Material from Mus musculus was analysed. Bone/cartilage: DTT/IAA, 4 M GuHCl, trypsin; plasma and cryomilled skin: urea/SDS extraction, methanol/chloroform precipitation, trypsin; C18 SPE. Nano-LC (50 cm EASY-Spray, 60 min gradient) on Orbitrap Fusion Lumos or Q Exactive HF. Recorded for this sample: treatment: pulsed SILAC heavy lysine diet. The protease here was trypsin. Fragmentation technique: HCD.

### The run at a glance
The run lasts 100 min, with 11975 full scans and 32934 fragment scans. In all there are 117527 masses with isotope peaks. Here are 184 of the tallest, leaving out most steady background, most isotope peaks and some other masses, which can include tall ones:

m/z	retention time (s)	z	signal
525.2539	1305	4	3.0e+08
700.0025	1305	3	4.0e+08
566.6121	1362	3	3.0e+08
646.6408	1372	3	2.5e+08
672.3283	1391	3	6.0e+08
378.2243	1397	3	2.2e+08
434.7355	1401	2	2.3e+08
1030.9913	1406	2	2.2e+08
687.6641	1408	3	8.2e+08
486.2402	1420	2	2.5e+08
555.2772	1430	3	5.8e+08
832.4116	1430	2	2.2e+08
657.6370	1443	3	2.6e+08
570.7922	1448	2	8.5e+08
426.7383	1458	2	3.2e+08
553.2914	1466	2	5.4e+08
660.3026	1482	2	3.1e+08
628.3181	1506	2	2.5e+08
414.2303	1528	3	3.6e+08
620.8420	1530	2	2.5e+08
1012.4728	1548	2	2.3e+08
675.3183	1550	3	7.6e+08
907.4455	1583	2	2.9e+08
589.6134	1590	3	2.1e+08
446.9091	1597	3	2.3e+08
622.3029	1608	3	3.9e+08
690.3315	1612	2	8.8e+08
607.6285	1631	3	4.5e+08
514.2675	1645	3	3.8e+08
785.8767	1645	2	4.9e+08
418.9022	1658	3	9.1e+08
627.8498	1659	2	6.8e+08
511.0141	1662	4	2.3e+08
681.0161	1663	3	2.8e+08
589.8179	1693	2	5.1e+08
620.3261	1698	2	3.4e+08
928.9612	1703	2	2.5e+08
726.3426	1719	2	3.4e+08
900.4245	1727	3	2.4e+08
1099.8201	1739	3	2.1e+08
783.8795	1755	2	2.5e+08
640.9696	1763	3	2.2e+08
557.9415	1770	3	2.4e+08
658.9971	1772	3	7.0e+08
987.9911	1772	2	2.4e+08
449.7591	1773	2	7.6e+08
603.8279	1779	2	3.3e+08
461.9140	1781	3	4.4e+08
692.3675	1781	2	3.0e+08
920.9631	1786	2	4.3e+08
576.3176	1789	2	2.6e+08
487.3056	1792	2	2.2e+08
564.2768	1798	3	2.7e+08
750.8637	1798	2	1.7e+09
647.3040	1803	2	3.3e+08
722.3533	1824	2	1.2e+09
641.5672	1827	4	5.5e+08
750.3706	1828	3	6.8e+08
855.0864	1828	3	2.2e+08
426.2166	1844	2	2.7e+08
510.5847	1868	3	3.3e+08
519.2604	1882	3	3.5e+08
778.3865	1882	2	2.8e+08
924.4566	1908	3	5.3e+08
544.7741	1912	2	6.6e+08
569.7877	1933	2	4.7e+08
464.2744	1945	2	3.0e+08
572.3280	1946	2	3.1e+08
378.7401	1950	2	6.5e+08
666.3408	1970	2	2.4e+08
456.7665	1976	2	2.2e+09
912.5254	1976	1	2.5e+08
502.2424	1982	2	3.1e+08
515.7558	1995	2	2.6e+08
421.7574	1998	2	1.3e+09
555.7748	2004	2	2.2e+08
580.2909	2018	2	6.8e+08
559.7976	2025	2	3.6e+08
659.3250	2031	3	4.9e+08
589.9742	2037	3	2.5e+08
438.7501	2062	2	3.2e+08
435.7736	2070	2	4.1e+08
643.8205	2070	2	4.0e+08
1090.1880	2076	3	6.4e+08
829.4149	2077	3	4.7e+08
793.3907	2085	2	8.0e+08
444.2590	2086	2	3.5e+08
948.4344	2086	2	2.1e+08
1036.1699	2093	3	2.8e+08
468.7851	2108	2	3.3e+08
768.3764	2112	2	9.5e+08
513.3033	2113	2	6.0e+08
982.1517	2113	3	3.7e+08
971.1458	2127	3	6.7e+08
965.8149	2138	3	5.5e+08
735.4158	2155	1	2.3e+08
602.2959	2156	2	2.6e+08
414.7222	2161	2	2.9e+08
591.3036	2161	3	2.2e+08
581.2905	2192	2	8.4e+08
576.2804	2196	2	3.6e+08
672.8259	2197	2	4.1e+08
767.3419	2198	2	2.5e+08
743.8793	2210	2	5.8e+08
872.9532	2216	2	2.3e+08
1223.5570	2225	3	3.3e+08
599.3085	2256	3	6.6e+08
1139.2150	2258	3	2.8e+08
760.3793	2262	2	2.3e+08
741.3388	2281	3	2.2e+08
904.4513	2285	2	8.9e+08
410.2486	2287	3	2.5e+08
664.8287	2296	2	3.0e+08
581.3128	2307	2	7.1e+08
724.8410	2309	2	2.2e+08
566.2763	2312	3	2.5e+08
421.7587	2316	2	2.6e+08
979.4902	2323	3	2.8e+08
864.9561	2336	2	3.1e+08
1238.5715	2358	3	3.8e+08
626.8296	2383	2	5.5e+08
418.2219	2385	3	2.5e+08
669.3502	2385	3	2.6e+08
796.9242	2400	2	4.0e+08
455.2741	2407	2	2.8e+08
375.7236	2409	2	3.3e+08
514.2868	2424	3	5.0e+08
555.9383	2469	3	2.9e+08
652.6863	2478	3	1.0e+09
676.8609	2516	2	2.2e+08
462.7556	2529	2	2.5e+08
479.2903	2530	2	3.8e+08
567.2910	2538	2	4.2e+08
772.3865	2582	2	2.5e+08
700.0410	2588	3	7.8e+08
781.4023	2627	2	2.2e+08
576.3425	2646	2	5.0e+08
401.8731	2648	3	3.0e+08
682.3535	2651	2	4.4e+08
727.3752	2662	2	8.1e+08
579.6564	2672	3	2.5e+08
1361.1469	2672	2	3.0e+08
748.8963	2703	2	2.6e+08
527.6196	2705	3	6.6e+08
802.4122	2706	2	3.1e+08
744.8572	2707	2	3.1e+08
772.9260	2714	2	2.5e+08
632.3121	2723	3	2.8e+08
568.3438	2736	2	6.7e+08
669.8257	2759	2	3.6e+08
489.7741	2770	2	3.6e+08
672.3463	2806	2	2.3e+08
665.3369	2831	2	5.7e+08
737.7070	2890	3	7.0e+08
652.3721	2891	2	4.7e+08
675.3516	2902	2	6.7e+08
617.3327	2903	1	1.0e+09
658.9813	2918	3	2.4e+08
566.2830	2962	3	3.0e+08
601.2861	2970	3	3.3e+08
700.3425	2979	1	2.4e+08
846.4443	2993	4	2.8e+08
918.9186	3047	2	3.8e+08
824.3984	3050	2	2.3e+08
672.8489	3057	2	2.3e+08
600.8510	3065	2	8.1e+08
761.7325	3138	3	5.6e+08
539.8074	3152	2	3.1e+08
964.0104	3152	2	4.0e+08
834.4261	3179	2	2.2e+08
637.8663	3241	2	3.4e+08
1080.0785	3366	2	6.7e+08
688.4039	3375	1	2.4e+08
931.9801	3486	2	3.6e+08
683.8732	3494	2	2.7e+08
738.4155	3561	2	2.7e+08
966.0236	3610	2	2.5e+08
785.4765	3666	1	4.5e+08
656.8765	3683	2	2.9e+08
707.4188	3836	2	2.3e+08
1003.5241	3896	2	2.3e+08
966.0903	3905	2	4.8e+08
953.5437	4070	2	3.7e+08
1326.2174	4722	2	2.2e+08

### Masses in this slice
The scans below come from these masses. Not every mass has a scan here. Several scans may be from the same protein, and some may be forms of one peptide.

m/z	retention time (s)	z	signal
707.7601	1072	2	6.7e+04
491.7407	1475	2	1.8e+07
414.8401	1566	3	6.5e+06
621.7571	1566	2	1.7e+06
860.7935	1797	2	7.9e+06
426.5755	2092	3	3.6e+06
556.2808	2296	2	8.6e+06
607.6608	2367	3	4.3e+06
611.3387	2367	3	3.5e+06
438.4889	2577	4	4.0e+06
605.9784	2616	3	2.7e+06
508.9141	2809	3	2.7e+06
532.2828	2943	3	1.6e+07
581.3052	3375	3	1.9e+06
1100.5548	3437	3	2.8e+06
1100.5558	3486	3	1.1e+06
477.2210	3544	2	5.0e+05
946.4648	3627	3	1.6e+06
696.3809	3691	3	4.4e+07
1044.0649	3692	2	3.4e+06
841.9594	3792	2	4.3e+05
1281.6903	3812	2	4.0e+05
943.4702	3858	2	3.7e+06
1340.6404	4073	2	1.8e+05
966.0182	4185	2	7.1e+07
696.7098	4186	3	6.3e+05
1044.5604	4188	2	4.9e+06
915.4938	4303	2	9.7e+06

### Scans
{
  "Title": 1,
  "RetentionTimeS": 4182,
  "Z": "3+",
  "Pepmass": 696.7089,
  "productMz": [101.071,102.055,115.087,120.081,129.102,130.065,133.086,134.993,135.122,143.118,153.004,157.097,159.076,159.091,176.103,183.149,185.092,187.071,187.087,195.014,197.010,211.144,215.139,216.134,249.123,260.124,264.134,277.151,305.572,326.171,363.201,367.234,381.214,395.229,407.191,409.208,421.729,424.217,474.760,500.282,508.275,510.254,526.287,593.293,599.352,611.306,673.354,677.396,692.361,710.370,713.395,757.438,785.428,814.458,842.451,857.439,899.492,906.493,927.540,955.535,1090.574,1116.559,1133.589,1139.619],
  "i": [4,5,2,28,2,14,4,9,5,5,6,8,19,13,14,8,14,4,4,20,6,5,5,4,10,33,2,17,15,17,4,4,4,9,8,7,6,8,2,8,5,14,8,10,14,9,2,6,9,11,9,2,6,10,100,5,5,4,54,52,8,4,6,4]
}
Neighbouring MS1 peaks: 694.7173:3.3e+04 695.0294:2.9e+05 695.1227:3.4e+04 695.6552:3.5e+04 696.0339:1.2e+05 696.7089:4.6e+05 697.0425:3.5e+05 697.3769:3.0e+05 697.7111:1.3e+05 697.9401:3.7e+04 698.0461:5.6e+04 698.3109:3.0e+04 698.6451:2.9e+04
Best hit: RITEVWGIPSPIDTVFTR(+0.98)
Match confidence: 90%
Runners-up: none
Source protein: Proteoglycan 4 (Prg4, Q9JM99)
Ions assigned: {"Imm-E": 102.055, "Imm-F": 120.081, "int PS-28": 157.097, "y1-17": 159.076, "Imm-W": 159.091, "y1": 176.103, "int IP-28": 183.149, "int PS": 185.092, "int IP": 211.144, "int IT": 215.139, "int FT": 249.123, "y2-17": 260.124, "y2": 277.151, "int PID": 326.171, "int IPSP": 395.229, "y3-17": 407.191, "b7^2": 421.729, "y3": 424.217, "b4": 500.282, "y9-17^2": 510.254, "int PIDTV": 526.287, "b5": 599.352, "int PSPIDT": 611.306, "int PIDTVF": 673.354, "a6": 757.438, "b6": 785.428, "a7": 814.458, "b7": 842.451, "b16^2": 906.493, "a8": 927.540, "b8": 955.535, "y10-17": 1116.559, "y10": 1133.589, "b10": 1139.619}

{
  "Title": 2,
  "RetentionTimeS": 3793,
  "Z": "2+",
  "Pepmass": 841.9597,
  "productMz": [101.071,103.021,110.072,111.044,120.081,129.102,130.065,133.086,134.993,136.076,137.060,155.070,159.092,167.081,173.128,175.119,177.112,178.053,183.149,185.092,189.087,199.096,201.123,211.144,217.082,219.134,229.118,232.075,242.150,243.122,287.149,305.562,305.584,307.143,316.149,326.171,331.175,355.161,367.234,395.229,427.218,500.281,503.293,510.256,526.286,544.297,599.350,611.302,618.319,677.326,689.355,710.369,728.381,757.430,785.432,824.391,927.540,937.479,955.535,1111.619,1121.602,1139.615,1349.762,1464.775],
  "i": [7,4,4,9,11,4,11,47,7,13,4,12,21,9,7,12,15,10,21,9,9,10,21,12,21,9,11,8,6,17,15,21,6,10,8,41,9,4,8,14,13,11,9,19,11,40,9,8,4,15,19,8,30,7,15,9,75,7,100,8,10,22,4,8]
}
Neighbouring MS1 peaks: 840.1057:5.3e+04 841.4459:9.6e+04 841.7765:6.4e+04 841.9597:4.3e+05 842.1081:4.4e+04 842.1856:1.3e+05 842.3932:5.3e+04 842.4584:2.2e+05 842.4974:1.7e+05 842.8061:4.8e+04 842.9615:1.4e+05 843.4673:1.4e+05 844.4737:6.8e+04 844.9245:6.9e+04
Relative to scan 1, the neutral mass is about 405.20 Da lighter. Recurring here: scan 1's b4, b5, b6, b8 and b10. Moved by the same mass: that scan's y10 to 728.381 (y7 here).
Best hit: RITEVWGIPSPIDTV
Match confidence: 99%
Runners-up: none
Source protein: Proteoglycan 4 (Prg4, Q9JM99)
Ions assigned: {"Imm-W": 159.092, "y2-18": 201.123, "y2": 219.134, "y3-18": 316.149, "int PID": 326.171, "int IPSP": 395.229, "int PIDT": 427.218, "b4": 500.281, "int PSPID": 510.256, "y5-18": 526.286, "y5": 544.297, "b5": 599.350, "int PSPIDT": 611.302, "y7-18": 710.369, "y7": 728.381, "a6": 757.430, "b6": 785.432, "a8": 927.540, "b8": 955.535, "a10": 1111.619, "b10-18": 1121.602, "b10": 1139.615, "b12": 1349.762, "b13": 1464.775}

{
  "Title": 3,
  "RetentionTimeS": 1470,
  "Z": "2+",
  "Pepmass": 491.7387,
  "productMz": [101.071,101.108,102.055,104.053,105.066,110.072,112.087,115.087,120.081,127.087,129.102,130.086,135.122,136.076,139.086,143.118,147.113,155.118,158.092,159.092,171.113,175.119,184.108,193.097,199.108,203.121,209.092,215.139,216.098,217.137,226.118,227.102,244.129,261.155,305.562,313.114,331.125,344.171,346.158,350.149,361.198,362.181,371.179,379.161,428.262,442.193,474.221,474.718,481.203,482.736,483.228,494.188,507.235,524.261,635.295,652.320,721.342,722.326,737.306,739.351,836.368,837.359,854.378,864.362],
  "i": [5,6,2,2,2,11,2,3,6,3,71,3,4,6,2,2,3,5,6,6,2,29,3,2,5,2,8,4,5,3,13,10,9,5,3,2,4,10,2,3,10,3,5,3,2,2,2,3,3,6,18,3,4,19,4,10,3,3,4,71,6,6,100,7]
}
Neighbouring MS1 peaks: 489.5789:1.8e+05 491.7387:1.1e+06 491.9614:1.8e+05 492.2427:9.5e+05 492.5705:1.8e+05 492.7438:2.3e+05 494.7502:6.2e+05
Best hit: KDSQYWR
Match confidence: 99%
Runners-up: none
Source protein: Proteoglycan 4 (Prg4, Q9JM99)
Ions assigned: {"Imm-Q": 101.071, "a1": 101.108, "Imm-R-17": 112.087, "Imm-Y": 136.076, "y1-17": 158.092, "Imm-W": 159.092, "y1": 175.119, "int SQ": 216.098, "b2-18": 226.118, "b2-17": 227.102, "b2": 244.129, "int DSQ-18": 313.114, "int DSQ": 331.125, "y2-17": 344.171, "int YW": 350.149, "y2": 361.198, "int SQY": 379.161, "b4-17": 442.193, "precursor-18^2": 482.736, "precursor-17^2": 483.228, "int DSQY": 494.188, "y3-17": 507.235, "y3": 524.261, "y4-17": 635.295, "y4": 652.320, "y5-18": 721.342, "y5-17": 722.326, "y5": 739.351, "y6-18": 836.368, "y6-17": 837.359, "y6": 854.378}

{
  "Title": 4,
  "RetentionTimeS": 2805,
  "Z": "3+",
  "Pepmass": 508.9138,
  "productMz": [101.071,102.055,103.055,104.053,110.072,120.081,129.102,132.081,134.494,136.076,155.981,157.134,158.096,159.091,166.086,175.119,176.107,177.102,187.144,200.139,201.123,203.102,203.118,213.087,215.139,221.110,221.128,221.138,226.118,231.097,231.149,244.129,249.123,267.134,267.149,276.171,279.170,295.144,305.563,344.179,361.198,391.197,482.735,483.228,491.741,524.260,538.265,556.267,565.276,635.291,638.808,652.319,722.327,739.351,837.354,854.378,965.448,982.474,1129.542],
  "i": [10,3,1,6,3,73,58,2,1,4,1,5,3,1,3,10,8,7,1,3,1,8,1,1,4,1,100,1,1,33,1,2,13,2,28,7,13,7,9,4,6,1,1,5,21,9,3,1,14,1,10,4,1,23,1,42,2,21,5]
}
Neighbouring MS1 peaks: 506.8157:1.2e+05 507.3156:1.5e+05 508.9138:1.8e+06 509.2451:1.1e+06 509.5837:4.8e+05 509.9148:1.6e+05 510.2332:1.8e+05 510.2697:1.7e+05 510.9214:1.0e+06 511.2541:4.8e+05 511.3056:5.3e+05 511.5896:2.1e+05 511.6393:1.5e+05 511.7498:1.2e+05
Compared with scan 3, this peptide measures about 542.26 Da heavier. The peaks in common include scan 3's y1, y2, y3, y4, y5 and y6.
Best hit: TFFFKDSQYWR
Match confidence: 99%
Runners-up: none
Source protein: Proteoglycan 4 (Prg4, Q9JM99)
Ions assigned: {"Imm-Q": 101.071, "Imm-F": 120.081, "Imm-Y": 136.076, "Imm-W": 159.091, "y1": 175.119, "a2": 221.128, "int KD": 244.129, "b2": 249.123, "int FF-28": 267.149, "int FK": 276.171, "int FF": 295.144, "y2": 361.198, "int FKD": 391.197, "y7-18^2": 482.735, "y7-17^2": 483.228, "y7^2": 491.741, "y3": 524.260, "int FFKD": 538.265, "y8-18^2": 556.267, "y8^2": 565.276, "y4-17": 635.291, "y9^2": 638.808, "y4": 652.319, "y5-17": 722.327, "y5": 739.351, "y6-17": 837.354, "y6": 854.378, "y7-17": 965.448, "y7": 982.474, "y8": 1129.542}

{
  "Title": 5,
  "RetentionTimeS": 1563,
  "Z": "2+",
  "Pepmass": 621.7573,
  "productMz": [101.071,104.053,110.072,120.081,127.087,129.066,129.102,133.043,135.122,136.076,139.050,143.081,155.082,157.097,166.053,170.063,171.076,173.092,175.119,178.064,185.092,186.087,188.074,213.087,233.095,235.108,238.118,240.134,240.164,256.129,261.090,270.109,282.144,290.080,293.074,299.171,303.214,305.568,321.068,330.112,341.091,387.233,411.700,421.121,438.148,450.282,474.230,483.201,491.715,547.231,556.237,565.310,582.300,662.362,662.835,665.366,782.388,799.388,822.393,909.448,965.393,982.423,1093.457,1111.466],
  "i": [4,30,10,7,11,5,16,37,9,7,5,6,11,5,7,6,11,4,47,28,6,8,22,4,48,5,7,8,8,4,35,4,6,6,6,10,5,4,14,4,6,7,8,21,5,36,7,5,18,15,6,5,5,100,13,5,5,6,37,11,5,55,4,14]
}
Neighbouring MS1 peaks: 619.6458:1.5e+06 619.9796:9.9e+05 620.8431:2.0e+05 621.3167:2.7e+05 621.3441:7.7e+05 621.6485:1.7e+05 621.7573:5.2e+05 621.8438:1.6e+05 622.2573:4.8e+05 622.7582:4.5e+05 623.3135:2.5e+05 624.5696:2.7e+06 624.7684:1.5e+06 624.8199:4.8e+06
Best hit: MEC(+57.02)C(+57.02)PDFKR
Match confidence: 99%
Runners-up: none
Source protein: Proteoglycan 4 (Prg4, Q9JM99)
Ions assigned: {"Imm-M": 104.053, "Imm-F": 120.081, "Imm-C(cam)": 133.043, "y1": 175.119, "int PD-28": 185.092, "int PD": 213.087, "a2": 233.095, "b2": 261.090, "int EC(+57.02)": 290.080, "int C(+57.02)C(+57.02)-28": 293.074, "y2": 303.214, "int C(+57.02)C(+57.02)": 321.068, "y6^2": 411.700, "b3": 421.121, "y3": 450.282, "y7-17^2": 483.201, "y7^2": 491.715, "y8-18^2": 547.231, "y8^2": 556.237, "y4": 565.310, "y5": 662.362, "y6": 822.393, "y7-17": 965.393, "y7": 982.423, "y8-18": 1093.457, "y8": 1111.466}

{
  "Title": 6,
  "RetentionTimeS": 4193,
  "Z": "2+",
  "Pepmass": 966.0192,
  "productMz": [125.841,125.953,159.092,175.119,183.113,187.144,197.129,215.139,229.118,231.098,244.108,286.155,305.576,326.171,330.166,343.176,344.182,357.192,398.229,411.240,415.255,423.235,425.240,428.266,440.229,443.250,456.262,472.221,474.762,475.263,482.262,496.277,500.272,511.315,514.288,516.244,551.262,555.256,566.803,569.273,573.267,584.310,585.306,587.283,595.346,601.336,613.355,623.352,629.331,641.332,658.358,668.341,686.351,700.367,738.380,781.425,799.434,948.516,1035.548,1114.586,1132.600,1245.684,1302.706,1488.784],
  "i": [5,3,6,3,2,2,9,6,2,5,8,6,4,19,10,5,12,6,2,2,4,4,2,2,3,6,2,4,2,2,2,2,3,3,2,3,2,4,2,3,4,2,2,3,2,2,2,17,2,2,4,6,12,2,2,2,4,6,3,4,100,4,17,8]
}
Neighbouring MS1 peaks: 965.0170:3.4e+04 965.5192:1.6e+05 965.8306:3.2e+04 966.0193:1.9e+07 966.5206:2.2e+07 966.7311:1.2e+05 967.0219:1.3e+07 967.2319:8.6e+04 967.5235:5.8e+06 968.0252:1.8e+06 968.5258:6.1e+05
Best hit: ITEVWGIPSPIDTVFTR
Match confidence: 99%
Runners-up: none
Source protein: Proteoglycan 4 (Prg4, Q9JM99)
Ions assigned: {"Imm-W": 159.092, "y1": 175.119, "a2": 187.144, "b2-18": 197.129, "b2": 215.139, "int EV": 229.118, "int TE": 231.098, "int WG": 244.108, "int VW": 286.155, "b3-18": 326.171, "int TEV": 330.166, "int VWG": 343.176, "b3": 344.182, "int WGI": 357.192, "a4": 415.255, "y3": 423.235, "b4-18": 425.240, "b4": 443.250, "int VWGI": 456.262, "int EVWG": 472.221, "y8^2": 474.762, "y8^2 M+1": 475.263, "int TEVW": 516.244, "y10^2": 566.803, "a5": 601.336, "y5": 623.352, "b5": 629.331, "a6": 658.358, "b6-18": 668.341, "b6": 686.351, "y6": 738.380, "b7-18": 781.425, "b7": 799.434, "y8": 948.516, "y9": 1035.548, "y10-18": 1114.586, "y10": 1132.600, "y11": 1245.684, "y12": 1302.706, "y13": 1488.784}

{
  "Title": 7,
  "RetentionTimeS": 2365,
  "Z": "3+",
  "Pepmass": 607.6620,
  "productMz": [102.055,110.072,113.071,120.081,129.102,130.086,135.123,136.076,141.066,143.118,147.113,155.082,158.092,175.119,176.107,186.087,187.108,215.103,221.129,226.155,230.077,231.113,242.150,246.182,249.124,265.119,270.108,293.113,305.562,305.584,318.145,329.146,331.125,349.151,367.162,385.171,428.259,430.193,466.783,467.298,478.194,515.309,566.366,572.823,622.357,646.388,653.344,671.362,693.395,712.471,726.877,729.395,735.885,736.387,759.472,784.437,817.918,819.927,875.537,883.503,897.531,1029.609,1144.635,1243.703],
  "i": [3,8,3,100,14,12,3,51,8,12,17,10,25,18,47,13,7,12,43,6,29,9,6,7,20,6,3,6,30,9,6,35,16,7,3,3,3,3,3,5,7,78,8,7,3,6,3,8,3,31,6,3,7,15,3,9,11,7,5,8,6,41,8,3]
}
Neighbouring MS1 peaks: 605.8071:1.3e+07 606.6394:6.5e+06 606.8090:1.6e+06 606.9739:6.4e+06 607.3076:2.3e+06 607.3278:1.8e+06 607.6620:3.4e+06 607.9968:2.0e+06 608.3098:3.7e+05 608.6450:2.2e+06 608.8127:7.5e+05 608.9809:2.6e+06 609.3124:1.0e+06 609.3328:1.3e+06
Best hit: FTNDVVDPGYPKQIVK isolated at M+1
Match confidence: 99%
Runners-up: none
Source protein: Proteoglycan 4 (Prg4, Q9JM99)
Ions assigned: {"Imm-F": 120.081, "y1-18": 129.102, "y1-17": 130.086, "Imm-Y": 136.076, "y1": 147.113, "int PG": 155.082, "int DV-28": 187.108, "int DV": 215.103, "a2": 221.129, "int PK": 226.155, "int ND": 230.077, "b2-18": 231.113, "int QI": 242.150, "y2": 246.182, "b2": 249.124, "int DPG": 270.108, "int PGY": 318.145, "int NDV": 329.146, "int TND": 331.125, "int TNDV": 430.193, "y8^2": 466.783, "int PKQI": 467.298, "b4": 478.194, "y9^2": 515.309, "int PKQIV": 566.366, "y10^2": 572.823, "y11^2": 622.357, "y6": 712.471, "y7": 875.537, "y9": 1029.609, "y10": 1144.635, "y11": 1243.703}

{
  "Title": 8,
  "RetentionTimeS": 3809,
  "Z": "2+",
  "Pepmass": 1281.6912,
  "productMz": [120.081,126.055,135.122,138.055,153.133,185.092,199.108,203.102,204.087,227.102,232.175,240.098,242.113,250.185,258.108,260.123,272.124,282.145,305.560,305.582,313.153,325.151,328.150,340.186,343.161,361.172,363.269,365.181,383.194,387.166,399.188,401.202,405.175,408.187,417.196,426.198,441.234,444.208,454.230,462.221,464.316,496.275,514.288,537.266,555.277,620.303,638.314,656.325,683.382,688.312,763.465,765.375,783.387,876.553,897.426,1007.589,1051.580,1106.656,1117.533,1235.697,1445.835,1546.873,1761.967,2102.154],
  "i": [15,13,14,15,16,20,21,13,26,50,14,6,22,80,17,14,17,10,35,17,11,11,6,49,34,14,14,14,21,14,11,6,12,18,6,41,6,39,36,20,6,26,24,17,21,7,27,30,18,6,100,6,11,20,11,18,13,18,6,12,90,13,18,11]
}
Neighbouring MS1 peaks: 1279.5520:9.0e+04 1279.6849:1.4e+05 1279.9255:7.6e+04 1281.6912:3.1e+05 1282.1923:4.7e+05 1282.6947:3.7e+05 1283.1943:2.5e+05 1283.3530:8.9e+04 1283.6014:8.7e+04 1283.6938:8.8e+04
Best hit: TTSATPELNTTPLEVMLPTTTIPK(+6.02)
Match confidence: 99%
Runners-up: none
Source protein: Proteoglycan 4 (Prg4, Q9JM99)
Ions assigned: {"y1-18": 135.122, "y1": 153.133, "b2-18": 185.092, "int TP": 199.108, "b2": 203.102, "int PE": 227.102, "y2-18": 232.175, "int TSA-18": 242.113, "y2": 250.185, "int TSA": 260.123, "b3-18": 272.124, "int TPE": 328.150, "int PEL": 340.186, "b4-18": 343.161, "b4": 361.172, "y3": 363.269, "int ATPE": 399.188, "int PTTT": 401.202, "int TPEL": 441.234, "b5-18": 444.208, "int PELN": 454.230, "b5": 462.221, "y4": 464.316, "int PTTTI": 514.288, "int PELNT": 555.277, "int PELNTT": 656.325, "int PLEVML": 683.382, "b7": 688.312, "y7": 763.465, "b8-18": 783.387, "y8": 876.553, "b9-18": 897.426, "y9": 1007.589, "y10": 1106.656, "b11": 1117.533, "y11": 1235.697, "y13": 1445.835, "y14": 1546.873, "y16": 1761.967}

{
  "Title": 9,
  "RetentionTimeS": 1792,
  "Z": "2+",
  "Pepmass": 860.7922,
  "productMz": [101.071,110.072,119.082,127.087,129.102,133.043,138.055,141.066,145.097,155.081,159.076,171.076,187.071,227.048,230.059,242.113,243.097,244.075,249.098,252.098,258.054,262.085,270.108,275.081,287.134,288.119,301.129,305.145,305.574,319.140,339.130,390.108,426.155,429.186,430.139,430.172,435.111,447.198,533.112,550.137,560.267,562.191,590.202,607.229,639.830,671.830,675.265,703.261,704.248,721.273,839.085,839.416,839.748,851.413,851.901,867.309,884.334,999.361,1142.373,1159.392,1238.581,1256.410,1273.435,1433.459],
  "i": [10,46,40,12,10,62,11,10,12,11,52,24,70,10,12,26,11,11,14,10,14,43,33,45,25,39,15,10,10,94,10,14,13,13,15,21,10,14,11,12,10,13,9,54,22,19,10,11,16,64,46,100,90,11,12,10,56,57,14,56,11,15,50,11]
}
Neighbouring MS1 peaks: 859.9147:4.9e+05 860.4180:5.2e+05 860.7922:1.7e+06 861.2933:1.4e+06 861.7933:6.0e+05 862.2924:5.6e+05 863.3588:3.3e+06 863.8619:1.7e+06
Best hit: DATC(+57.02)NC(+57.02)DYNC(+57.02)QHY
Match confidence: 99%
Runners-up: none
Source protein: Proteoglycan 4 (Prg4, Q9JM99)
Ions assigned: {"Imm-Q": 101.071, "Imm-H": 110.072, "Imm-C(cam)": 133.043, "a2": 159.076, "b2": 187.071, "int TC(+57.02)-18": 244.075, "int TC(+57.02)": 262.085, "b3-18": 270.108, "int C(+57.02)N": 275.081, "b3": 288.119, "y2-18": 301.129, "y2": 319.140, "int NC(+57.02)D": 390.108, "int C(+57.02)QH": 426.155, "y3-18": 429.186, "b4-18": 430.139, "y3-17": 430.172, "int C(+57.02)NC(+57.02)": 435.111, "y3": 447.198, "int C(+57.02)NC(+57.02)D": 550.137, "b5": 562.191, "y4-17": 590.202, "y4": 607.229, "y5-17": 704.248, "y5": 721.273, "y6-17": 867.309, "y6": 884.334, "y7": 999.361, "y8-17": 1142.373, "y8": 1159.392, "y9-17": 1256.410, "y9": 1273.435, "y10": 1433.459}

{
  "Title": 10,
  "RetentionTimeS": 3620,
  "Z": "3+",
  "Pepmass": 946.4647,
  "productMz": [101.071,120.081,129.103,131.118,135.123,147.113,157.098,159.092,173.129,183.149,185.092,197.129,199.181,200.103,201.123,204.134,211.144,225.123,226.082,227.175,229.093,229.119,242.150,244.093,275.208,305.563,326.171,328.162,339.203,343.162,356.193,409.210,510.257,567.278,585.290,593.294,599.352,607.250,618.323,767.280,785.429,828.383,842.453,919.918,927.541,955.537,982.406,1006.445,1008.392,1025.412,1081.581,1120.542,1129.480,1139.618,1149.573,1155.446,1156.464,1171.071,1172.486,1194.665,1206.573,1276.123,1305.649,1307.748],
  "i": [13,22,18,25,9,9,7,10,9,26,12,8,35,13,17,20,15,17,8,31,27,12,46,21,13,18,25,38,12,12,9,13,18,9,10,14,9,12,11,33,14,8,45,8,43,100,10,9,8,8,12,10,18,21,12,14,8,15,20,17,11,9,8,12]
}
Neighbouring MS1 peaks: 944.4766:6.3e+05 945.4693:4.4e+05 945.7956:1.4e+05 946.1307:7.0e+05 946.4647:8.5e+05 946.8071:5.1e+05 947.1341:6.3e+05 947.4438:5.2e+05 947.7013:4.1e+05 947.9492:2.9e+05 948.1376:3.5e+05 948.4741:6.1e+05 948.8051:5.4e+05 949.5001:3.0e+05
Best hit: RITEVWGIPSPIDTVFTRC(+57.02)N(+0.98)C(+57.02)EGK isolated at M+1
Match confidence: 90%
Runners-up: none
Source protein: Proteoglycan 4 (Prg4, Q9JM99)
Ions assigned: {"Imm-F": 120.081, "y1-18": 129.103, "y1": 147.113, "Imm-W": 159.092, "y2": 204.134, "int PID": 326.171, "int PSPID": 510.257, "b5": 599.352, "b6": 785.429, "b7": 842.453, "a8": 927.541, "b8": 955.537, "y8-17": 1008.392, "y8": 1025.412, "b10": 1139.618, "y9-17": 1155.446, "y9": 1172.486}

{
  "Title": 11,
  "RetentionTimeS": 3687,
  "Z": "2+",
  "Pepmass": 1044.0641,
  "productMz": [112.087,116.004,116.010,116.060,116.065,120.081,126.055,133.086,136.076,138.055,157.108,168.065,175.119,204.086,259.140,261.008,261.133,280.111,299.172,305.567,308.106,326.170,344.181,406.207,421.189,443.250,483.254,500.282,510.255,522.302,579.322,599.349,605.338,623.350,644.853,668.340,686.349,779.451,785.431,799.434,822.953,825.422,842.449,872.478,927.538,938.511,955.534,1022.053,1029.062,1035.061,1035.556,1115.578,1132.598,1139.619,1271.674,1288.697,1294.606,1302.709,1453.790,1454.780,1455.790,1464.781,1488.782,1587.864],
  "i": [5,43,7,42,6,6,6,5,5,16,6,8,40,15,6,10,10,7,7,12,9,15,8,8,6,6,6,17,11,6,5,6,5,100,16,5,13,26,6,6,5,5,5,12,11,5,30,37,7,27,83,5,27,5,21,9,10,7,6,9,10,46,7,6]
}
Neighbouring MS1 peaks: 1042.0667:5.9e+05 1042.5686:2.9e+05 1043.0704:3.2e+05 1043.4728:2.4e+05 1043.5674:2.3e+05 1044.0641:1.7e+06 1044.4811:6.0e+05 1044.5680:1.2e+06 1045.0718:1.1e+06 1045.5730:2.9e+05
Relative to scan 1, this peptide measures about 0.99 Da lighter. Recurring here: that scan's b4, b5, b6, b7, b8 and b10. Shifted by that mass: scan 1's y10 to 1132.598.
Best hit: RITEVWGIPSPIDTVFTR
Match confidence: 99%
Runners-up: none
Source protein: Proteoglycan 4 (Prg4, Q9JM99)
Ions assigned: {"Imm-R-17": 112.087, "Imm-F": 120.081, "y1-18": 157.108, "y1": 175.119, "y2-17": 259.140, "int PID": 326.170, "int ITE": 344.181, "y3-17": 406.207, "int ITEV": 443.250, "b4-17": 483.254, "b4": 500.282, "int PSPID": 510.255, "y4": 522.302, "b5": 599.349, "y5-18": 605.338, "y5": 623.350, "b6": 785.431, "b7-17": 825.422, "b7": 842.449, "a8": 927.538, "b8-17": 938.511, "b8": 955.534, "precursor-18^2": 1035.061, "y10-17": 1115.578, "y10": 1132.598, "b10": 1139.619, "y12": 1302.709, "b13": 1464.781, "y13": 1488.782, "y14": 1587.864}

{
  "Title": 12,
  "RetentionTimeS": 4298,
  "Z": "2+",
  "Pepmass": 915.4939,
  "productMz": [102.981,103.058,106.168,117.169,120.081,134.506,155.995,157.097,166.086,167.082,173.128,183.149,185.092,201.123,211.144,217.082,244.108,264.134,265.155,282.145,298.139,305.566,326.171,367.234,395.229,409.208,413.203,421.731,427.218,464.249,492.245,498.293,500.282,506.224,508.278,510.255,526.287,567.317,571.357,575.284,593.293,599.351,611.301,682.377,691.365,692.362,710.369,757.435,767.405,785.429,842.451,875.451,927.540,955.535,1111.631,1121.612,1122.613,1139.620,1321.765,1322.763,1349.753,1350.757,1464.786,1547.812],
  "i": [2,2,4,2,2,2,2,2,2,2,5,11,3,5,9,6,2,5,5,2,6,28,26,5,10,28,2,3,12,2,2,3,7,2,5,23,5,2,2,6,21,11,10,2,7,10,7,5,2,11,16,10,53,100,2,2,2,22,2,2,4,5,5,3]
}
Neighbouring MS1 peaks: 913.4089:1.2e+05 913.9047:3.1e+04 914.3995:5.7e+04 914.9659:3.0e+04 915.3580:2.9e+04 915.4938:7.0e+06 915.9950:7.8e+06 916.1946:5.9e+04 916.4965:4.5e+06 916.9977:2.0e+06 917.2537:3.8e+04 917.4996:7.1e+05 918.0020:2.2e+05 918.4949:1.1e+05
Against scan 2, this peptide measures about 147.07 Da heavier. The peaks in common include that scan's b4, b5, b6, b8, b10, b12 and b13. Shifted by that mass: scan 2's y5 to 691.365 (y6 here), y7 to 875.451 (y8 here).
Best hit: RITEVWGIPSPIDTVF
Match confidence: 99%
Runners-up: none
Source protein: Proteoglycan 4 (Prg4, Q9JM99)
Ions assigned: {"Imm-F": 120.081, "y1": 166.086, "int PSP-18": 264.134, "y2": 265.155, "int PSP": 282.145, "int PID": 326.171, "int IPSP": 395.229, "int SPID": 413.203, "int PIDT": 427.218, "b4": 500.282, "int PSPID": 510.255, "int PIDTV": 526.287, "a5": 571.357, "b5": 599.351, "int PSPIDT": 611.301, "y6": 691.365, "a6": 757.435, "b6": 785.429, "b7": 842.451, "y8": 875.451, "a8": 927.540, "b8": 955.535, "a10": 1111.631, "b10-18": 1121.612, "b10-18 M+1": 1122.613, "b10": 1139.620, "a12": 1321.765, "a12 M+1": 1322.763, "b12": 1349.753, "b12 M+1": 1350.757, "b13": 1464.786, "b14-18": 1547.812}

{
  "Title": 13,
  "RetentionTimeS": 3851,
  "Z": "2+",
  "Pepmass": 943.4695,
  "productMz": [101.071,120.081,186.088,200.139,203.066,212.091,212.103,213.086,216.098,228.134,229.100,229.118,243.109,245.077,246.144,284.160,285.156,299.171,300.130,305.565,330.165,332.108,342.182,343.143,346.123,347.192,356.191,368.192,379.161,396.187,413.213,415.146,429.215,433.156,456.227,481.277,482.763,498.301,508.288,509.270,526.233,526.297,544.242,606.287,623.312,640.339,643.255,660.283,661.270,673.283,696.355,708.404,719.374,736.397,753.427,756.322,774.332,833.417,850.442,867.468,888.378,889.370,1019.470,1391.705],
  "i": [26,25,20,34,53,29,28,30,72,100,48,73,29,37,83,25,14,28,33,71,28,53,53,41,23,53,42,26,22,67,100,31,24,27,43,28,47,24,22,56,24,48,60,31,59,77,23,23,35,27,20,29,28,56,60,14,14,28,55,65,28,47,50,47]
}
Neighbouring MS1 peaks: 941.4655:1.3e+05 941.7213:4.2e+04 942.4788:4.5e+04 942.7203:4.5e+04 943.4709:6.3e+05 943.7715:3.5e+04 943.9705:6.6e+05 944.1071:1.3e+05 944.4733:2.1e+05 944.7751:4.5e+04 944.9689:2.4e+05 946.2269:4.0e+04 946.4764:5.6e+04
Best hit: LNQGININPMLSDETNL
Match confidence: 99%
Runners-up: none
Source protein: Proteoglycan 4 (Prg4, Q9JM99)
Ions assigned: {"Imm-Q": 101.071, "int QG": 186.088, "a2": 200.139, "int SD": 203.066, "int NP": 212.103, "int TN": 216.098, "b2": 228.134, "int PM": 229.100, "y2-17": 229.118, "int NQ": 243.109, "int DE": 245.077, "y2": 246.144, "int GIN": 285.156, "int QGI": 299.171, "int NQG": 300.130, "y3-17": 330.165, "int SDE": 332.108, "int PML": 342.182, "int NPM": 343.143, "int DET": 346.123, "y3": 347.192, "b3": 356.191, "b4-17": 396.187, "b4": 413.213, "int PMLS": 429.215, "int SDET": 433.156, "int INPM": 456.227, "a5": 498.301, "b5-18": 508.288, "b5-17": 509.270, "b5": 526.297, "int PMLSD": 544.242, "b6-17": 623.312, "b6": 640.339, "y6-18": 660.283, "y6-17": 661.270, "int PMLSDE": 673.283, "b7-17": 736.397, "b7": 753.427, "b8-17": 850.442, "b8": 867.468, "y9": 1019.470}

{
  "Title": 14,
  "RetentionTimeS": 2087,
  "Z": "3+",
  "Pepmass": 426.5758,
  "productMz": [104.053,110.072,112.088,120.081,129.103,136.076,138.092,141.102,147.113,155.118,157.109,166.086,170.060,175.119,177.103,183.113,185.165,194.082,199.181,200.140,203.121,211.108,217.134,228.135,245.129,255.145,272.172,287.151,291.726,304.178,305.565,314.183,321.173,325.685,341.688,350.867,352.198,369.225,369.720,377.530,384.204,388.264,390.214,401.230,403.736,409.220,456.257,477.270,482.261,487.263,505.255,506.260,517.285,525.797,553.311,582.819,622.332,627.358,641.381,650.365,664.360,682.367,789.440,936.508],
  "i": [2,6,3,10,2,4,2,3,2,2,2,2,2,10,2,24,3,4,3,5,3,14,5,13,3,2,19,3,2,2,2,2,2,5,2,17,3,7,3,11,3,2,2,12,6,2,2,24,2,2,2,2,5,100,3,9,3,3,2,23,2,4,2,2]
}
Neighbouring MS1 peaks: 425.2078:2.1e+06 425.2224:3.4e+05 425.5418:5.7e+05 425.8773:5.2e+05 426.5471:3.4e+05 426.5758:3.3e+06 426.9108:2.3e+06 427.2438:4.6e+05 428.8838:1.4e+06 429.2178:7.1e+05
Best hit: LNPFRPPSPPR
Match confidence: 99%
Runners-up: none
Source protein: Proteoglycan 4 (Prg4, Q9JM99)
Ions assigned: {"Imm-R-17": 112.088, "Imm-F": 120.081, "y1-18": 157.109, "y1": 175.119, "a2": 200.140, "b2-17": 211.108, "int PF-28": 217.134, "b2": 228.135, "int PF": 245.129, "y2-17": 255.145, "y2": 272.172, "int FR": 304.178, "y6^2": 325.685, "y9^3": 350.867, "y3-17": 352.198, "y3": 369.225, "int PFR": 401.230, "y7^2": 403.736, "y4": 456.257, "y8^2": 477.270, "y9-17^2": 517.285, "y9^2": 525.797, "y5": 553.311, "y10^2": 582.819, "y6": 650.365, "int PFRPPS": 682.367, "y7-17": 789.440, "y8-17": 936.508}

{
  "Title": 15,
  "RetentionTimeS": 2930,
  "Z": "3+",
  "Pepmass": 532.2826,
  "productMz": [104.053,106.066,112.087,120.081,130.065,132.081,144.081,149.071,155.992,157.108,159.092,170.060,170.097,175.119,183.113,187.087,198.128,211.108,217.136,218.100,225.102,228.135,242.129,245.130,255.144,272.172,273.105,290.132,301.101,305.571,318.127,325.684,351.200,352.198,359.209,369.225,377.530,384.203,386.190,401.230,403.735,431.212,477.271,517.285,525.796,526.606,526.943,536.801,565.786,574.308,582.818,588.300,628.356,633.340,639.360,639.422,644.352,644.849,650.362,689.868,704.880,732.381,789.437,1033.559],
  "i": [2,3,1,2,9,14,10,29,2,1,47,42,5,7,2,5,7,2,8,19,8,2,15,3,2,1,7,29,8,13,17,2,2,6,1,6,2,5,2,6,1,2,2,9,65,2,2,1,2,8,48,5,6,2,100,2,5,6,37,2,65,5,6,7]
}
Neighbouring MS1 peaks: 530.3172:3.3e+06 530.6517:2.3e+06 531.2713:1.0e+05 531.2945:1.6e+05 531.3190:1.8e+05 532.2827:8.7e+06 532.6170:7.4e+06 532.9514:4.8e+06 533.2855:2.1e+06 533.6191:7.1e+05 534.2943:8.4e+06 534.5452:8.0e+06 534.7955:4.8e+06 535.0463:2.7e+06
Relative to scan 14, this peptide measures about 317.12 Da heavier. Recurring here: that scan's y2, y3, y6, y6^2, y7^2, y8^2, y9^2 and y10^2.
Best hit: WMLNPFRPPSPPR
Match confidence: 99%
Runners-up: none
Source protein: Proteoglycan 4 (Prg4, Q9JM99)
Ions assigned: {"Imm-M": 104.053, "Imm-R-17": 112.087, "Imm-F": 120.081, "y1-18": 157.108, "Imm-W": 159.092, "y1": 175.119, "int ML-28": 217.136, "int LN": 228.135, "int ML": 245.130, "y2-17": 255.144, "y2": 272.172, "a2": 290.132, "b2": 318.127, "y6^2": 325.684, "y3-17": 352.198, "y3": 369.225, "int PFR": 401.230, "y7^2": 403.735, "b3": 431.212, "y8^2": 477.271, "y9-17^2": 517.285, "y9^2": 525.796, "precursor-17^3": 526.606, "precursor-17^3 M+1": 526.943, "y10-17^2": 574.308, "y10^2": 582.818, "y6-17": 633.340, "y11^2": 639.360, "y6": 650.362, "y12^2": 704.880, "y7-17": 789.437, "y9-17": 1033.559}

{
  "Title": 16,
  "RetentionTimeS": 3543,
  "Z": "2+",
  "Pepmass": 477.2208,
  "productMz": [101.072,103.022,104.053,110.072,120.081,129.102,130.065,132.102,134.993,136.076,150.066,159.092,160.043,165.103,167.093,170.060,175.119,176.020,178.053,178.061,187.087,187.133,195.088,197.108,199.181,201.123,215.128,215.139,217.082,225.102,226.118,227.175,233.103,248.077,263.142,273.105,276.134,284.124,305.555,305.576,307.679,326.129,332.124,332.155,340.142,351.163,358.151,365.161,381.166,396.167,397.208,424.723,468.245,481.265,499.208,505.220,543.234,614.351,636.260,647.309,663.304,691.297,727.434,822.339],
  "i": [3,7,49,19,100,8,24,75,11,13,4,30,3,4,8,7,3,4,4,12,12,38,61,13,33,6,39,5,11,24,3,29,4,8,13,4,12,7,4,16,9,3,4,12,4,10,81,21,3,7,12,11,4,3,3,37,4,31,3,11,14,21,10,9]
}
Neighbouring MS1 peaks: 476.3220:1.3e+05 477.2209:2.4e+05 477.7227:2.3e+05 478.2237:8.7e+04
Best hit: GHYFWML
Match confidence: 95%
Runners-up: none
Source protein: Proteoglycan 4 (Prg4, Q9JM99)
Ions assigned: {"Imm-M": 104.053, "Imm-H": 110.072, "Imm-F": 120.081, "y1": 132.102, "Imm-Y": 136.076, "Imm-W": 159.092, "a2": 167.093, "b2": 195.088, "y2": 263.142, "b3-18": 340.142, "b3": 358.151, "b4": 505.220, "a5": 663.304, "b5": 691.297, "b6": 822.339}

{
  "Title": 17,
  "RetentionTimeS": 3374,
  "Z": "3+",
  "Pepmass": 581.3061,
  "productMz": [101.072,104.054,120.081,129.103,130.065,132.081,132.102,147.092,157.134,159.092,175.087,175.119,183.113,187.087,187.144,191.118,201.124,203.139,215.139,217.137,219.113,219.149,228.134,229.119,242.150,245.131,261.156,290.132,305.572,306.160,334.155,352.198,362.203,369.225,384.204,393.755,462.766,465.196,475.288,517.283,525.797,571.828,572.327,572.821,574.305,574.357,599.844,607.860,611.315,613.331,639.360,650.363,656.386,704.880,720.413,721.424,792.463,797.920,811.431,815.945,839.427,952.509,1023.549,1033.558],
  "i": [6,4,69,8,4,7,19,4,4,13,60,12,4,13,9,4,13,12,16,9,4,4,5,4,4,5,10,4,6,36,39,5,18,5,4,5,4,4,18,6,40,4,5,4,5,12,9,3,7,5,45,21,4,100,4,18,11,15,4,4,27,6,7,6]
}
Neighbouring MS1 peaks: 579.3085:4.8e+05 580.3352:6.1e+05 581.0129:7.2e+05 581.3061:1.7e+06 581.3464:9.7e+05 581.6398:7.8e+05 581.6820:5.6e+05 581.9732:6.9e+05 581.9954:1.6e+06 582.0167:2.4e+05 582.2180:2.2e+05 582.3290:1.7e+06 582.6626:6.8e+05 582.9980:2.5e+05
Against scan 15, this peptide measures about 147.07 Da heavier. Recurring here: scan 15's y1, y3, y6, y9^2, y11^2 and y12^2. Moved by the same mass: scan 15's b2 to 465.196 (b3 here).
Best hit: FWMLNPFRPPSPPR
Match confidence: 99%
Runners-up: none
Source protein: Proteoglycan 4 (Prg4, Q9JM99)
Ions assigned: {"Imm-M": 104.054, "Imm-F": 120.081, "Imm-W": 159.092, "y1": 175.119, "int ML-28": 217.137, "int LN": 228.134, "int ML": 245.131, "a2": 306.160, "b2": 334.155, "y3-17": 352.198, "y3": 369.225, "b3": 465.196, "y9-17^2": 517.283, "y9^2": 525.797, "y10-17^2": 574.305, "y11^2": 639.360, "y6": 650.363, "y12^2": 704.880, "y13^2": 797.920, "y9-17": 1033.558}

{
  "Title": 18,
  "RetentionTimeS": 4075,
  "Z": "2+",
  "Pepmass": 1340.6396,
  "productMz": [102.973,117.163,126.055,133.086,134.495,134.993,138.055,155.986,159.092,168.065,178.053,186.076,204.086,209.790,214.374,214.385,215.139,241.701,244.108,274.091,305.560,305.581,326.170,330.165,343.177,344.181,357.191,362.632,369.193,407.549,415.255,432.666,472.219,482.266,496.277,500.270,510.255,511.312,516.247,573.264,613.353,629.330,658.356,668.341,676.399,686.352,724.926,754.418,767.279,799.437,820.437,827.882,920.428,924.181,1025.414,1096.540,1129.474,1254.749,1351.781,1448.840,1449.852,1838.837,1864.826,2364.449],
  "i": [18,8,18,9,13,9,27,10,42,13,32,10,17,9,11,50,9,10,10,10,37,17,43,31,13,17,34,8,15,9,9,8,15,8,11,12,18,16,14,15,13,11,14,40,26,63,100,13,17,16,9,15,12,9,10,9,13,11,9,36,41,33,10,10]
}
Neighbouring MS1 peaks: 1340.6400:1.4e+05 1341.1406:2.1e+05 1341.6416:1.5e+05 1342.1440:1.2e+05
Against scan 6, the neutral mass is about 749.24 Da heavier. Shared peaks include scan 6's b2, b3, b5, b6 and b7.
Best hit: ITEVWGIPSPIDTVFTRC(+57.02)N(+0.98)C(+57.02)EGK
Match confidence: 65%
Runners-up: none
Source protein: Proteoglycan 4 (Prg4, Q9JM99), if the peptide is right
Ions assigned: {"Imm-W": 159.092, "b2": 215.139, "b3-18": 326.170, "int TEV": 330.165, "int VWG": 343.177, "b3": 344.181, "int WGI": 357.191, "int EVWG": 472.219, "int PSPID": 510.255, "int TEVW": 516.247, "b5": 629.330, "a6": 658.356, "b6-18": 668.341, "b6": 686.352, "b7": 799.437, "y8": 1025.414, "y16-17": 1864.826}

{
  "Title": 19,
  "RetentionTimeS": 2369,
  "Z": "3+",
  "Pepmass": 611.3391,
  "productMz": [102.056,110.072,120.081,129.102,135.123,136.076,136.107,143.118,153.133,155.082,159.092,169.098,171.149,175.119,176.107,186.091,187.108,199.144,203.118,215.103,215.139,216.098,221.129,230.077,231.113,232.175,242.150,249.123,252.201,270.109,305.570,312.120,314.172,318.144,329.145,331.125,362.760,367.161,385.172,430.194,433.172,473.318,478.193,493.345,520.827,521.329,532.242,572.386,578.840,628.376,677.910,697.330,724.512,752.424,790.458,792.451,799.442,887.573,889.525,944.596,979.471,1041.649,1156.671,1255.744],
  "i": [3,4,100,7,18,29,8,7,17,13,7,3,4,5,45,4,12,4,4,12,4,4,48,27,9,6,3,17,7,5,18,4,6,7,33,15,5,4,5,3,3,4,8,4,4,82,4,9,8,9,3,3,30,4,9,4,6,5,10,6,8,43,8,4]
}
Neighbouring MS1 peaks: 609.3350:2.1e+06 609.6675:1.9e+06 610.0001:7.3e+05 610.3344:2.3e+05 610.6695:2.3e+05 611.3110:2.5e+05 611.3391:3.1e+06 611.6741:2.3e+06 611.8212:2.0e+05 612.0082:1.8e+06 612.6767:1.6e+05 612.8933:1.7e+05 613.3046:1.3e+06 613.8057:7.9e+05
Best hit: FTNDVVDPGYPK(+6.02)QIVK(+6.02)
Match confidence: 99%
Runners-up: none
Source protein: Proteoglycan 4 (Prg4, Q9JM99)
Ions assigned: {"Imm-F": 120.081, "y1-18": 135.123, "Imm-Y": 136.076, "y1-17": 136.107, "y1": 153.133, "int PG": 155.082, "int VV-28": 171.149, "int DV-28": 187.108, "int VV": 199.144, "int DV": 215.103, "int TN": 216.098, "a2": 221.129, "int ND": 230.077, "b2-18": 231.113, "int PK(+6.02)": 232.175, "int QI": 242.150, "b2": 249.123, "y2": 252.201, "int DPG": 270.109, "int DVV": 314.172, "int PGY": 318.144, "int NDV": 329.145, "int TND": 331.125, "y6^2": 362.760, "int TNDV": 430.194, "int DPGY": 433.172, "int PK(+6.02)QI": 473.318, "b4": 478.193, "y4": 493.345, "y9^2": 521.329, "int PK(+6.02)QIV": 572.386, "y10^2": 578.840, "y11^2": 628.376, "y12^2": 677.910, "y6": 724.512, "y14^2": 792.451, "y7": 887.573, "y8": 944.596, "y9": 1041.649, "y10": 1156.671, "y11": 1255.744}

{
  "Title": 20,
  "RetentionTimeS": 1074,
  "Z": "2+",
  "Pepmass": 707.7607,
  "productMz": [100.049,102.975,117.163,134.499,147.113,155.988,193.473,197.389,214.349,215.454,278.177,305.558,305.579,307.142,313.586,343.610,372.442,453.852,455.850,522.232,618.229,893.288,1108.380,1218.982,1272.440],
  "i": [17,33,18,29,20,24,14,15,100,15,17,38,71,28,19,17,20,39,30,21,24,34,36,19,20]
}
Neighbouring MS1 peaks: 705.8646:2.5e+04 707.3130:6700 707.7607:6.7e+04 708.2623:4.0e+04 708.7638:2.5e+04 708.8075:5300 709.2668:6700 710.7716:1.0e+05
Best hit: GREC(+57.02)DC(+57.02)DSQC(+57.02)K
Match confidence: 90%
Runners-up: none
Source protein: Proteoglycan 4 (Prg4, Q9JM99)
Ions assigned: {"y1": 147.113, "y2": 307.142, "y4": 522.232, "b5": 618.229, "b7": 893.288, "b9": 1108.380}

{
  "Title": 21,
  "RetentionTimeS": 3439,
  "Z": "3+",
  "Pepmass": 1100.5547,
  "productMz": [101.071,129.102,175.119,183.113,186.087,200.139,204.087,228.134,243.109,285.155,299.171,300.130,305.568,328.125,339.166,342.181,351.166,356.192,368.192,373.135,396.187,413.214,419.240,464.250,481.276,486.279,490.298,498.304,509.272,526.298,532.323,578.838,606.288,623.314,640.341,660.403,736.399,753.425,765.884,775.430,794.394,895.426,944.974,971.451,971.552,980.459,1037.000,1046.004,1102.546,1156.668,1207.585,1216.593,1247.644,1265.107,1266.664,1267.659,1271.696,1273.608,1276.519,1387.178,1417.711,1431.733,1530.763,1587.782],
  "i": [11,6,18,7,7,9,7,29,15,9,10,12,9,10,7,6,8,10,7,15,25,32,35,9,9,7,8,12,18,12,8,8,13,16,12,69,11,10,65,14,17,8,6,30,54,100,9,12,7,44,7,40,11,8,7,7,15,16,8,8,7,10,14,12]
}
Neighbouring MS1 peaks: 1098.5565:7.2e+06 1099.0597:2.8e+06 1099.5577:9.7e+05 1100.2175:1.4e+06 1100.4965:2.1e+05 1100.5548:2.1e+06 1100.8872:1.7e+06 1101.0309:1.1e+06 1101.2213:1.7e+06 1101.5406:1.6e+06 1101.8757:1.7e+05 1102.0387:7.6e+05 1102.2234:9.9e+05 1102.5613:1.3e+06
Best hit: LNQGININPMLSDETNLC(+57.02)N(+0.98)GKPVDGLTTLR isolated at M+1
Match confidence: 90%
Runners-up: none
Source protein: Proteoglycan 4 (Prg4, Q9JM99)
Ions assigned: {"Imm-Q": 101.071, "y1": 175.119, "int QG": 186.087, "a2": 200.139, "b2": 228.134, "int NQ": 243.109, "int GIN": 285.155, "int QGI": 299.171, "int NQG": 300.130, "b3-17": 339.166, "b3": 356.192, "b4-17": 396.187, "b4": 413.214, "y9^2": 486.279, "y4": 490.298, "a5": 498.304, "b5-17": 509.272, "b5": 526.298, "y11^2": 578.838, "b6-17": 623.314, "b6": 640.341, "y6": 660.403, "b7-17": 736.399, "b7": 753.425, "y7": 775.430, "y17^2": 944.974, "y9": 971.552, "y19-18^2": 1037.000, "y19^2": 1046.004, "y20^2": 1102.546, "y11": 1156.668, "y22-18^2": 1207.585, "y22^2": 1216.593, "y23-17^2": 1265.107, "y12": 1271.696, "y23^2": 1273.608, "y25^2": 1387.178, "y13": 1431.733}

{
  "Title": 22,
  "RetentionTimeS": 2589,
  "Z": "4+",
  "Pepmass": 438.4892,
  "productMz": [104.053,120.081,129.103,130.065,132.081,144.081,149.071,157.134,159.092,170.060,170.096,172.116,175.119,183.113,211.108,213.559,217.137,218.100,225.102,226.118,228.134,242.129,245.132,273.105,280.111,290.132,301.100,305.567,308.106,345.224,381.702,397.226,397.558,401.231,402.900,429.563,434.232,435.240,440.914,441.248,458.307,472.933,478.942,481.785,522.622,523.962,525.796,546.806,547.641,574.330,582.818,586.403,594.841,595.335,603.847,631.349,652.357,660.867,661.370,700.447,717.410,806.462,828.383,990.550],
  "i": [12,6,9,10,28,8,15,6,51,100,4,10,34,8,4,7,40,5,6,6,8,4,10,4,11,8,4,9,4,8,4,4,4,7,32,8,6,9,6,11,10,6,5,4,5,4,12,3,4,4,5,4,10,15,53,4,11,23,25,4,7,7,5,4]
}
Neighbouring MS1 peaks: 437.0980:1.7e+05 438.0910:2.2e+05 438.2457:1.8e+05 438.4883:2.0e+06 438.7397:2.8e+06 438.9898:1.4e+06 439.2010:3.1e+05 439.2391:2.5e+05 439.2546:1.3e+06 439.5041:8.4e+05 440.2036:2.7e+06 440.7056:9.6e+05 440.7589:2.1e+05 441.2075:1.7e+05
Relative to scan 15, the neutral mass is about 156.10 Da heavier. The peaks in common include that scan's y1. Shifted by that mass, divided by the ion's charge: scan 15's y6 to 806.462 (y7 here), y7^2 to 481.785 (y8^2 here), y9^2 to 603.847 (y10^2 here), y10^2 to 660.867 (y11^2 here), y11^2 to 717.410 (y12^2 here).
Best hit: WMLNPFRPPSPPRR
Match confidence: 90%
Runners-up: none
Source protein: Proteoglycan 4 (Prg4, Q9JM99)
Ions assigned: {"Imm-M": 104.053, "Imm-F": 120.081, "Imm-W": 159.092, "y1": 175.119, "a2": 290.132, "int PFR": 401.231, "y10^3": 402.900, "precursor-17^4": 434.232, "y11^3": 440.914, "y8^2": 481.785, "y9-17^2": 546.806, "y10-18^2": 594.841, "y5-17": 595.335, "y10^2": 603.847, "y11-17^2": 652.357, "y11^2": 660.867, "y11^2 M+1": 661.370, "y12^2": 717.410, "y7": 806.462}

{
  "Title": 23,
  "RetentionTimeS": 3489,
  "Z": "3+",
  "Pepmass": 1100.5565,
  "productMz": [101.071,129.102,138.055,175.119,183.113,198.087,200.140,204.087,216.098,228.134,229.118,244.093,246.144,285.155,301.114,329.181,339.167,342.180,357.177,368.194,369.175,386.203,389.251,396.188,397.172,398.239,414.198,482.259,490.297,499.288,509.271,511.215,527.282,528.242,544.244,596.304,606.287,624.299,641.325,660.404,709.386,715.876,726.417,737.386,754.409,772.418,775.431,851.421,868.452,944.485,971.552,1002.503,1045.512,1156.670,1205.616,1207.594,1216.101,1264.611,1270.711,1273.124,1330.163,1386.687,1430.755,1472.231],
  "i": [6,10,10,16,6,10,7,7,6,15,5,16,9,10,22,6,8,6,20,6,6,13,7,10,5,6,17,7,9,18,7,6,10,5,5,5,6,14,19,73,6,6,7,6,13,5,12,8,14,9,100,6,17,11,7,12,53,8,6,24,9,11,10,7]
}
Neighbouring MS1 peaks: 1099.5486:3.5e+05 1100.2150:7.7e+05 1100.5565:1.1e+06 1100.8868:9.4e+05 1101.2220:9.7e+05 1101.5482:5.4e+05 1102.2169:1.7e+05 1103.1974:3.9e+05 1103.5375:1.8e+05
Best hit: LN(+0.98)QGININPMLSDETNLC(+57.02)NGKPVDGLTTLR isolated at M+1
Match confidence: 75%
Runners-up: LNQ(+0.98)GININPMLSDETNLC(+57.02)NGKPVDGLTTLR isolated at M+1 (15%)
Source protein: Proteoglycan 4 (Prg4, Q9JM99)
Ions assigned for the leading candidate: {"Imm-Q": 101.071, "y1": 175.119, "int TN-18": 198.087, "int IN-28": 200.140, "int TN": 216.098, "int IN": 228.134, "b2": 229.118, "int N(+0.98)Q": 244.093, "int GIN": 285.155, "int N(+0.98)QG": 301.114, "a3": 329.181, "b3-18": 339.167, "int NIN": 342.180, "b3": 357.177, "int PVDG": 369.175, "a4": 386.203, "y3": 389.251, "b4-18": 396.188, "b4-17": 397.172, "int GINI": 398.239, "b4": 414.198, "int PVDGL": 482.259, "y4": 490.297, "a5": 499.288, "b5-18": 509.271, "b5": 527.282, "int PMLSD": 544.244, "b6-17": 624.299, "b6": 641.325, "y6": 660.404, "y13^2": 715.876, "a7": 726.417, "b7-17": 737.386, "b7": 754.409, "y14^2": 772.418, "y7": 775.431, "b8-17": 851.421, "b8": 868.452, "y17^2": 944.485, "y9": 971.552, "y19^2": 1045.512, "y11": 1156.670, "y22-17^2": 1207.594, "y22^2": 1216.101, "y23-17^2": 1264.611, "y12": 1270.711, "y23^2": 1273.124, "y25^2": 1386.687, "y13": 1430.755}

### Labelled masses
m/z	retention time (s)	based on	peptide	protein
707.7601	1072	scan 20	GREC(+57.02)DC(+57.02)DSQC(+57.02)K	Prg4
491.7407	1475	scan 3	KDSQYWR	Prg4
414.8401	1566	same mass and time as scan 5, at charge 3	MEC(+57.02)C(+57.02)PDFKR	Prg4
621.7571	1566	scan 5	MEC(+57.02)C(+57.02)PDFKR	Prg4
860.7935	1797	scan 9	DATC(+57.02)NC(+57.02)DYNC(+57.02)QHY	Prg4
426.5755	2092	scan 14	LNPFRPPSPPR	Prg4
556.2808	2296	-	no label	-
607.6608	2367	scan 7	FTNDVVDPGYPKQIVK isolated at M+1	Prg4
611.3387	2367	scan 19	FTNDVVDPGYPK(+6.02)QIVK(+6.02)	Prg4
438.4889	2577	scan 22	WMLNPFRPPSPPRR	Prg4
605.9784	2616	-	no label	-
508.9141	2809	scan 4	TFFFKDSQYWR	Prg4
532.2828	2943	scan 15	WMLNPFRPPSPPR	Prg4
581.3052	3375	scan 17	FWMLNPFRPPSPPR	Prg4
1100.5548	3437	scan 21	LNQGININPMLSDETNLC(+57.02)N(+0.98)GKPVDGLTTLR isolated at M+1	Prg4
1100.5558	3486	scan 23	LN(+0.98)QGININPMLSDETNLC(+57.02)NGKPVDGLTTLR isolated at M+1 (uncertain)	Prg4
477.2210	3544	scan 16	GHYFWML	Prg4
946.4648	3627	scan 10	RITEVWGIPSPIDTVFTRC(+57.02)N(+0.98)C(+57.02)EGK isolated at M+1	Prg4
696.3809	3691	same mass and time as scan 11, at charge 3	RITEVWGIPSPIDTVFTR	Prg4
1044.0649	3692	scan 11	RITEVWGIPSPIDTVFTR	Prg4
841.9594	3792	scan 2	RITEVWGIPSPIDTV	Prg4
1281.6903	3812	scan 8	TTSATPELNTTPLEVMLPTTTIPK(+6.02)	Prg4
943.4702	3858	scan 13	LNQGININPMLSDETNL	Prg4
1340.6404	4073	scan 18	ITEVWGIPSPIDTVFTRC(+57.02)N(+0.98)C(+57.02)EGK (uncertain)	Prg4, if the peptide is right
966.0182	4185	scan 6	ITEVWGIPSPIDTVFTR	Prg4
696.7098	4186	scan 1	RITEVWGIPSPIDTVFTR(+0.98)	Prg4
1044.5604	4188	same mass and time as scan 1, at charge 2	RITEVWGIPSPIDTVFTR(+0.98)	Prg4
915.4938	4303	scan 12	RITEVWGIPSPIDTVF	Prg4

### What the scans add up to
- Scans 1, 2, 3, 4, 5, 6, 7, 8, 9, 10, 11, 12, 13, 14, 15, 16, 17, 19, 20, 21, 22 and 23: 19 peptides of Proteoglycan 4 (Prg4, Q9JM99). These scans cover residues 41-62, 81-91, 707-730, 778-807 and 816-883 of its 1054 residues. Scan 18 may belong here too.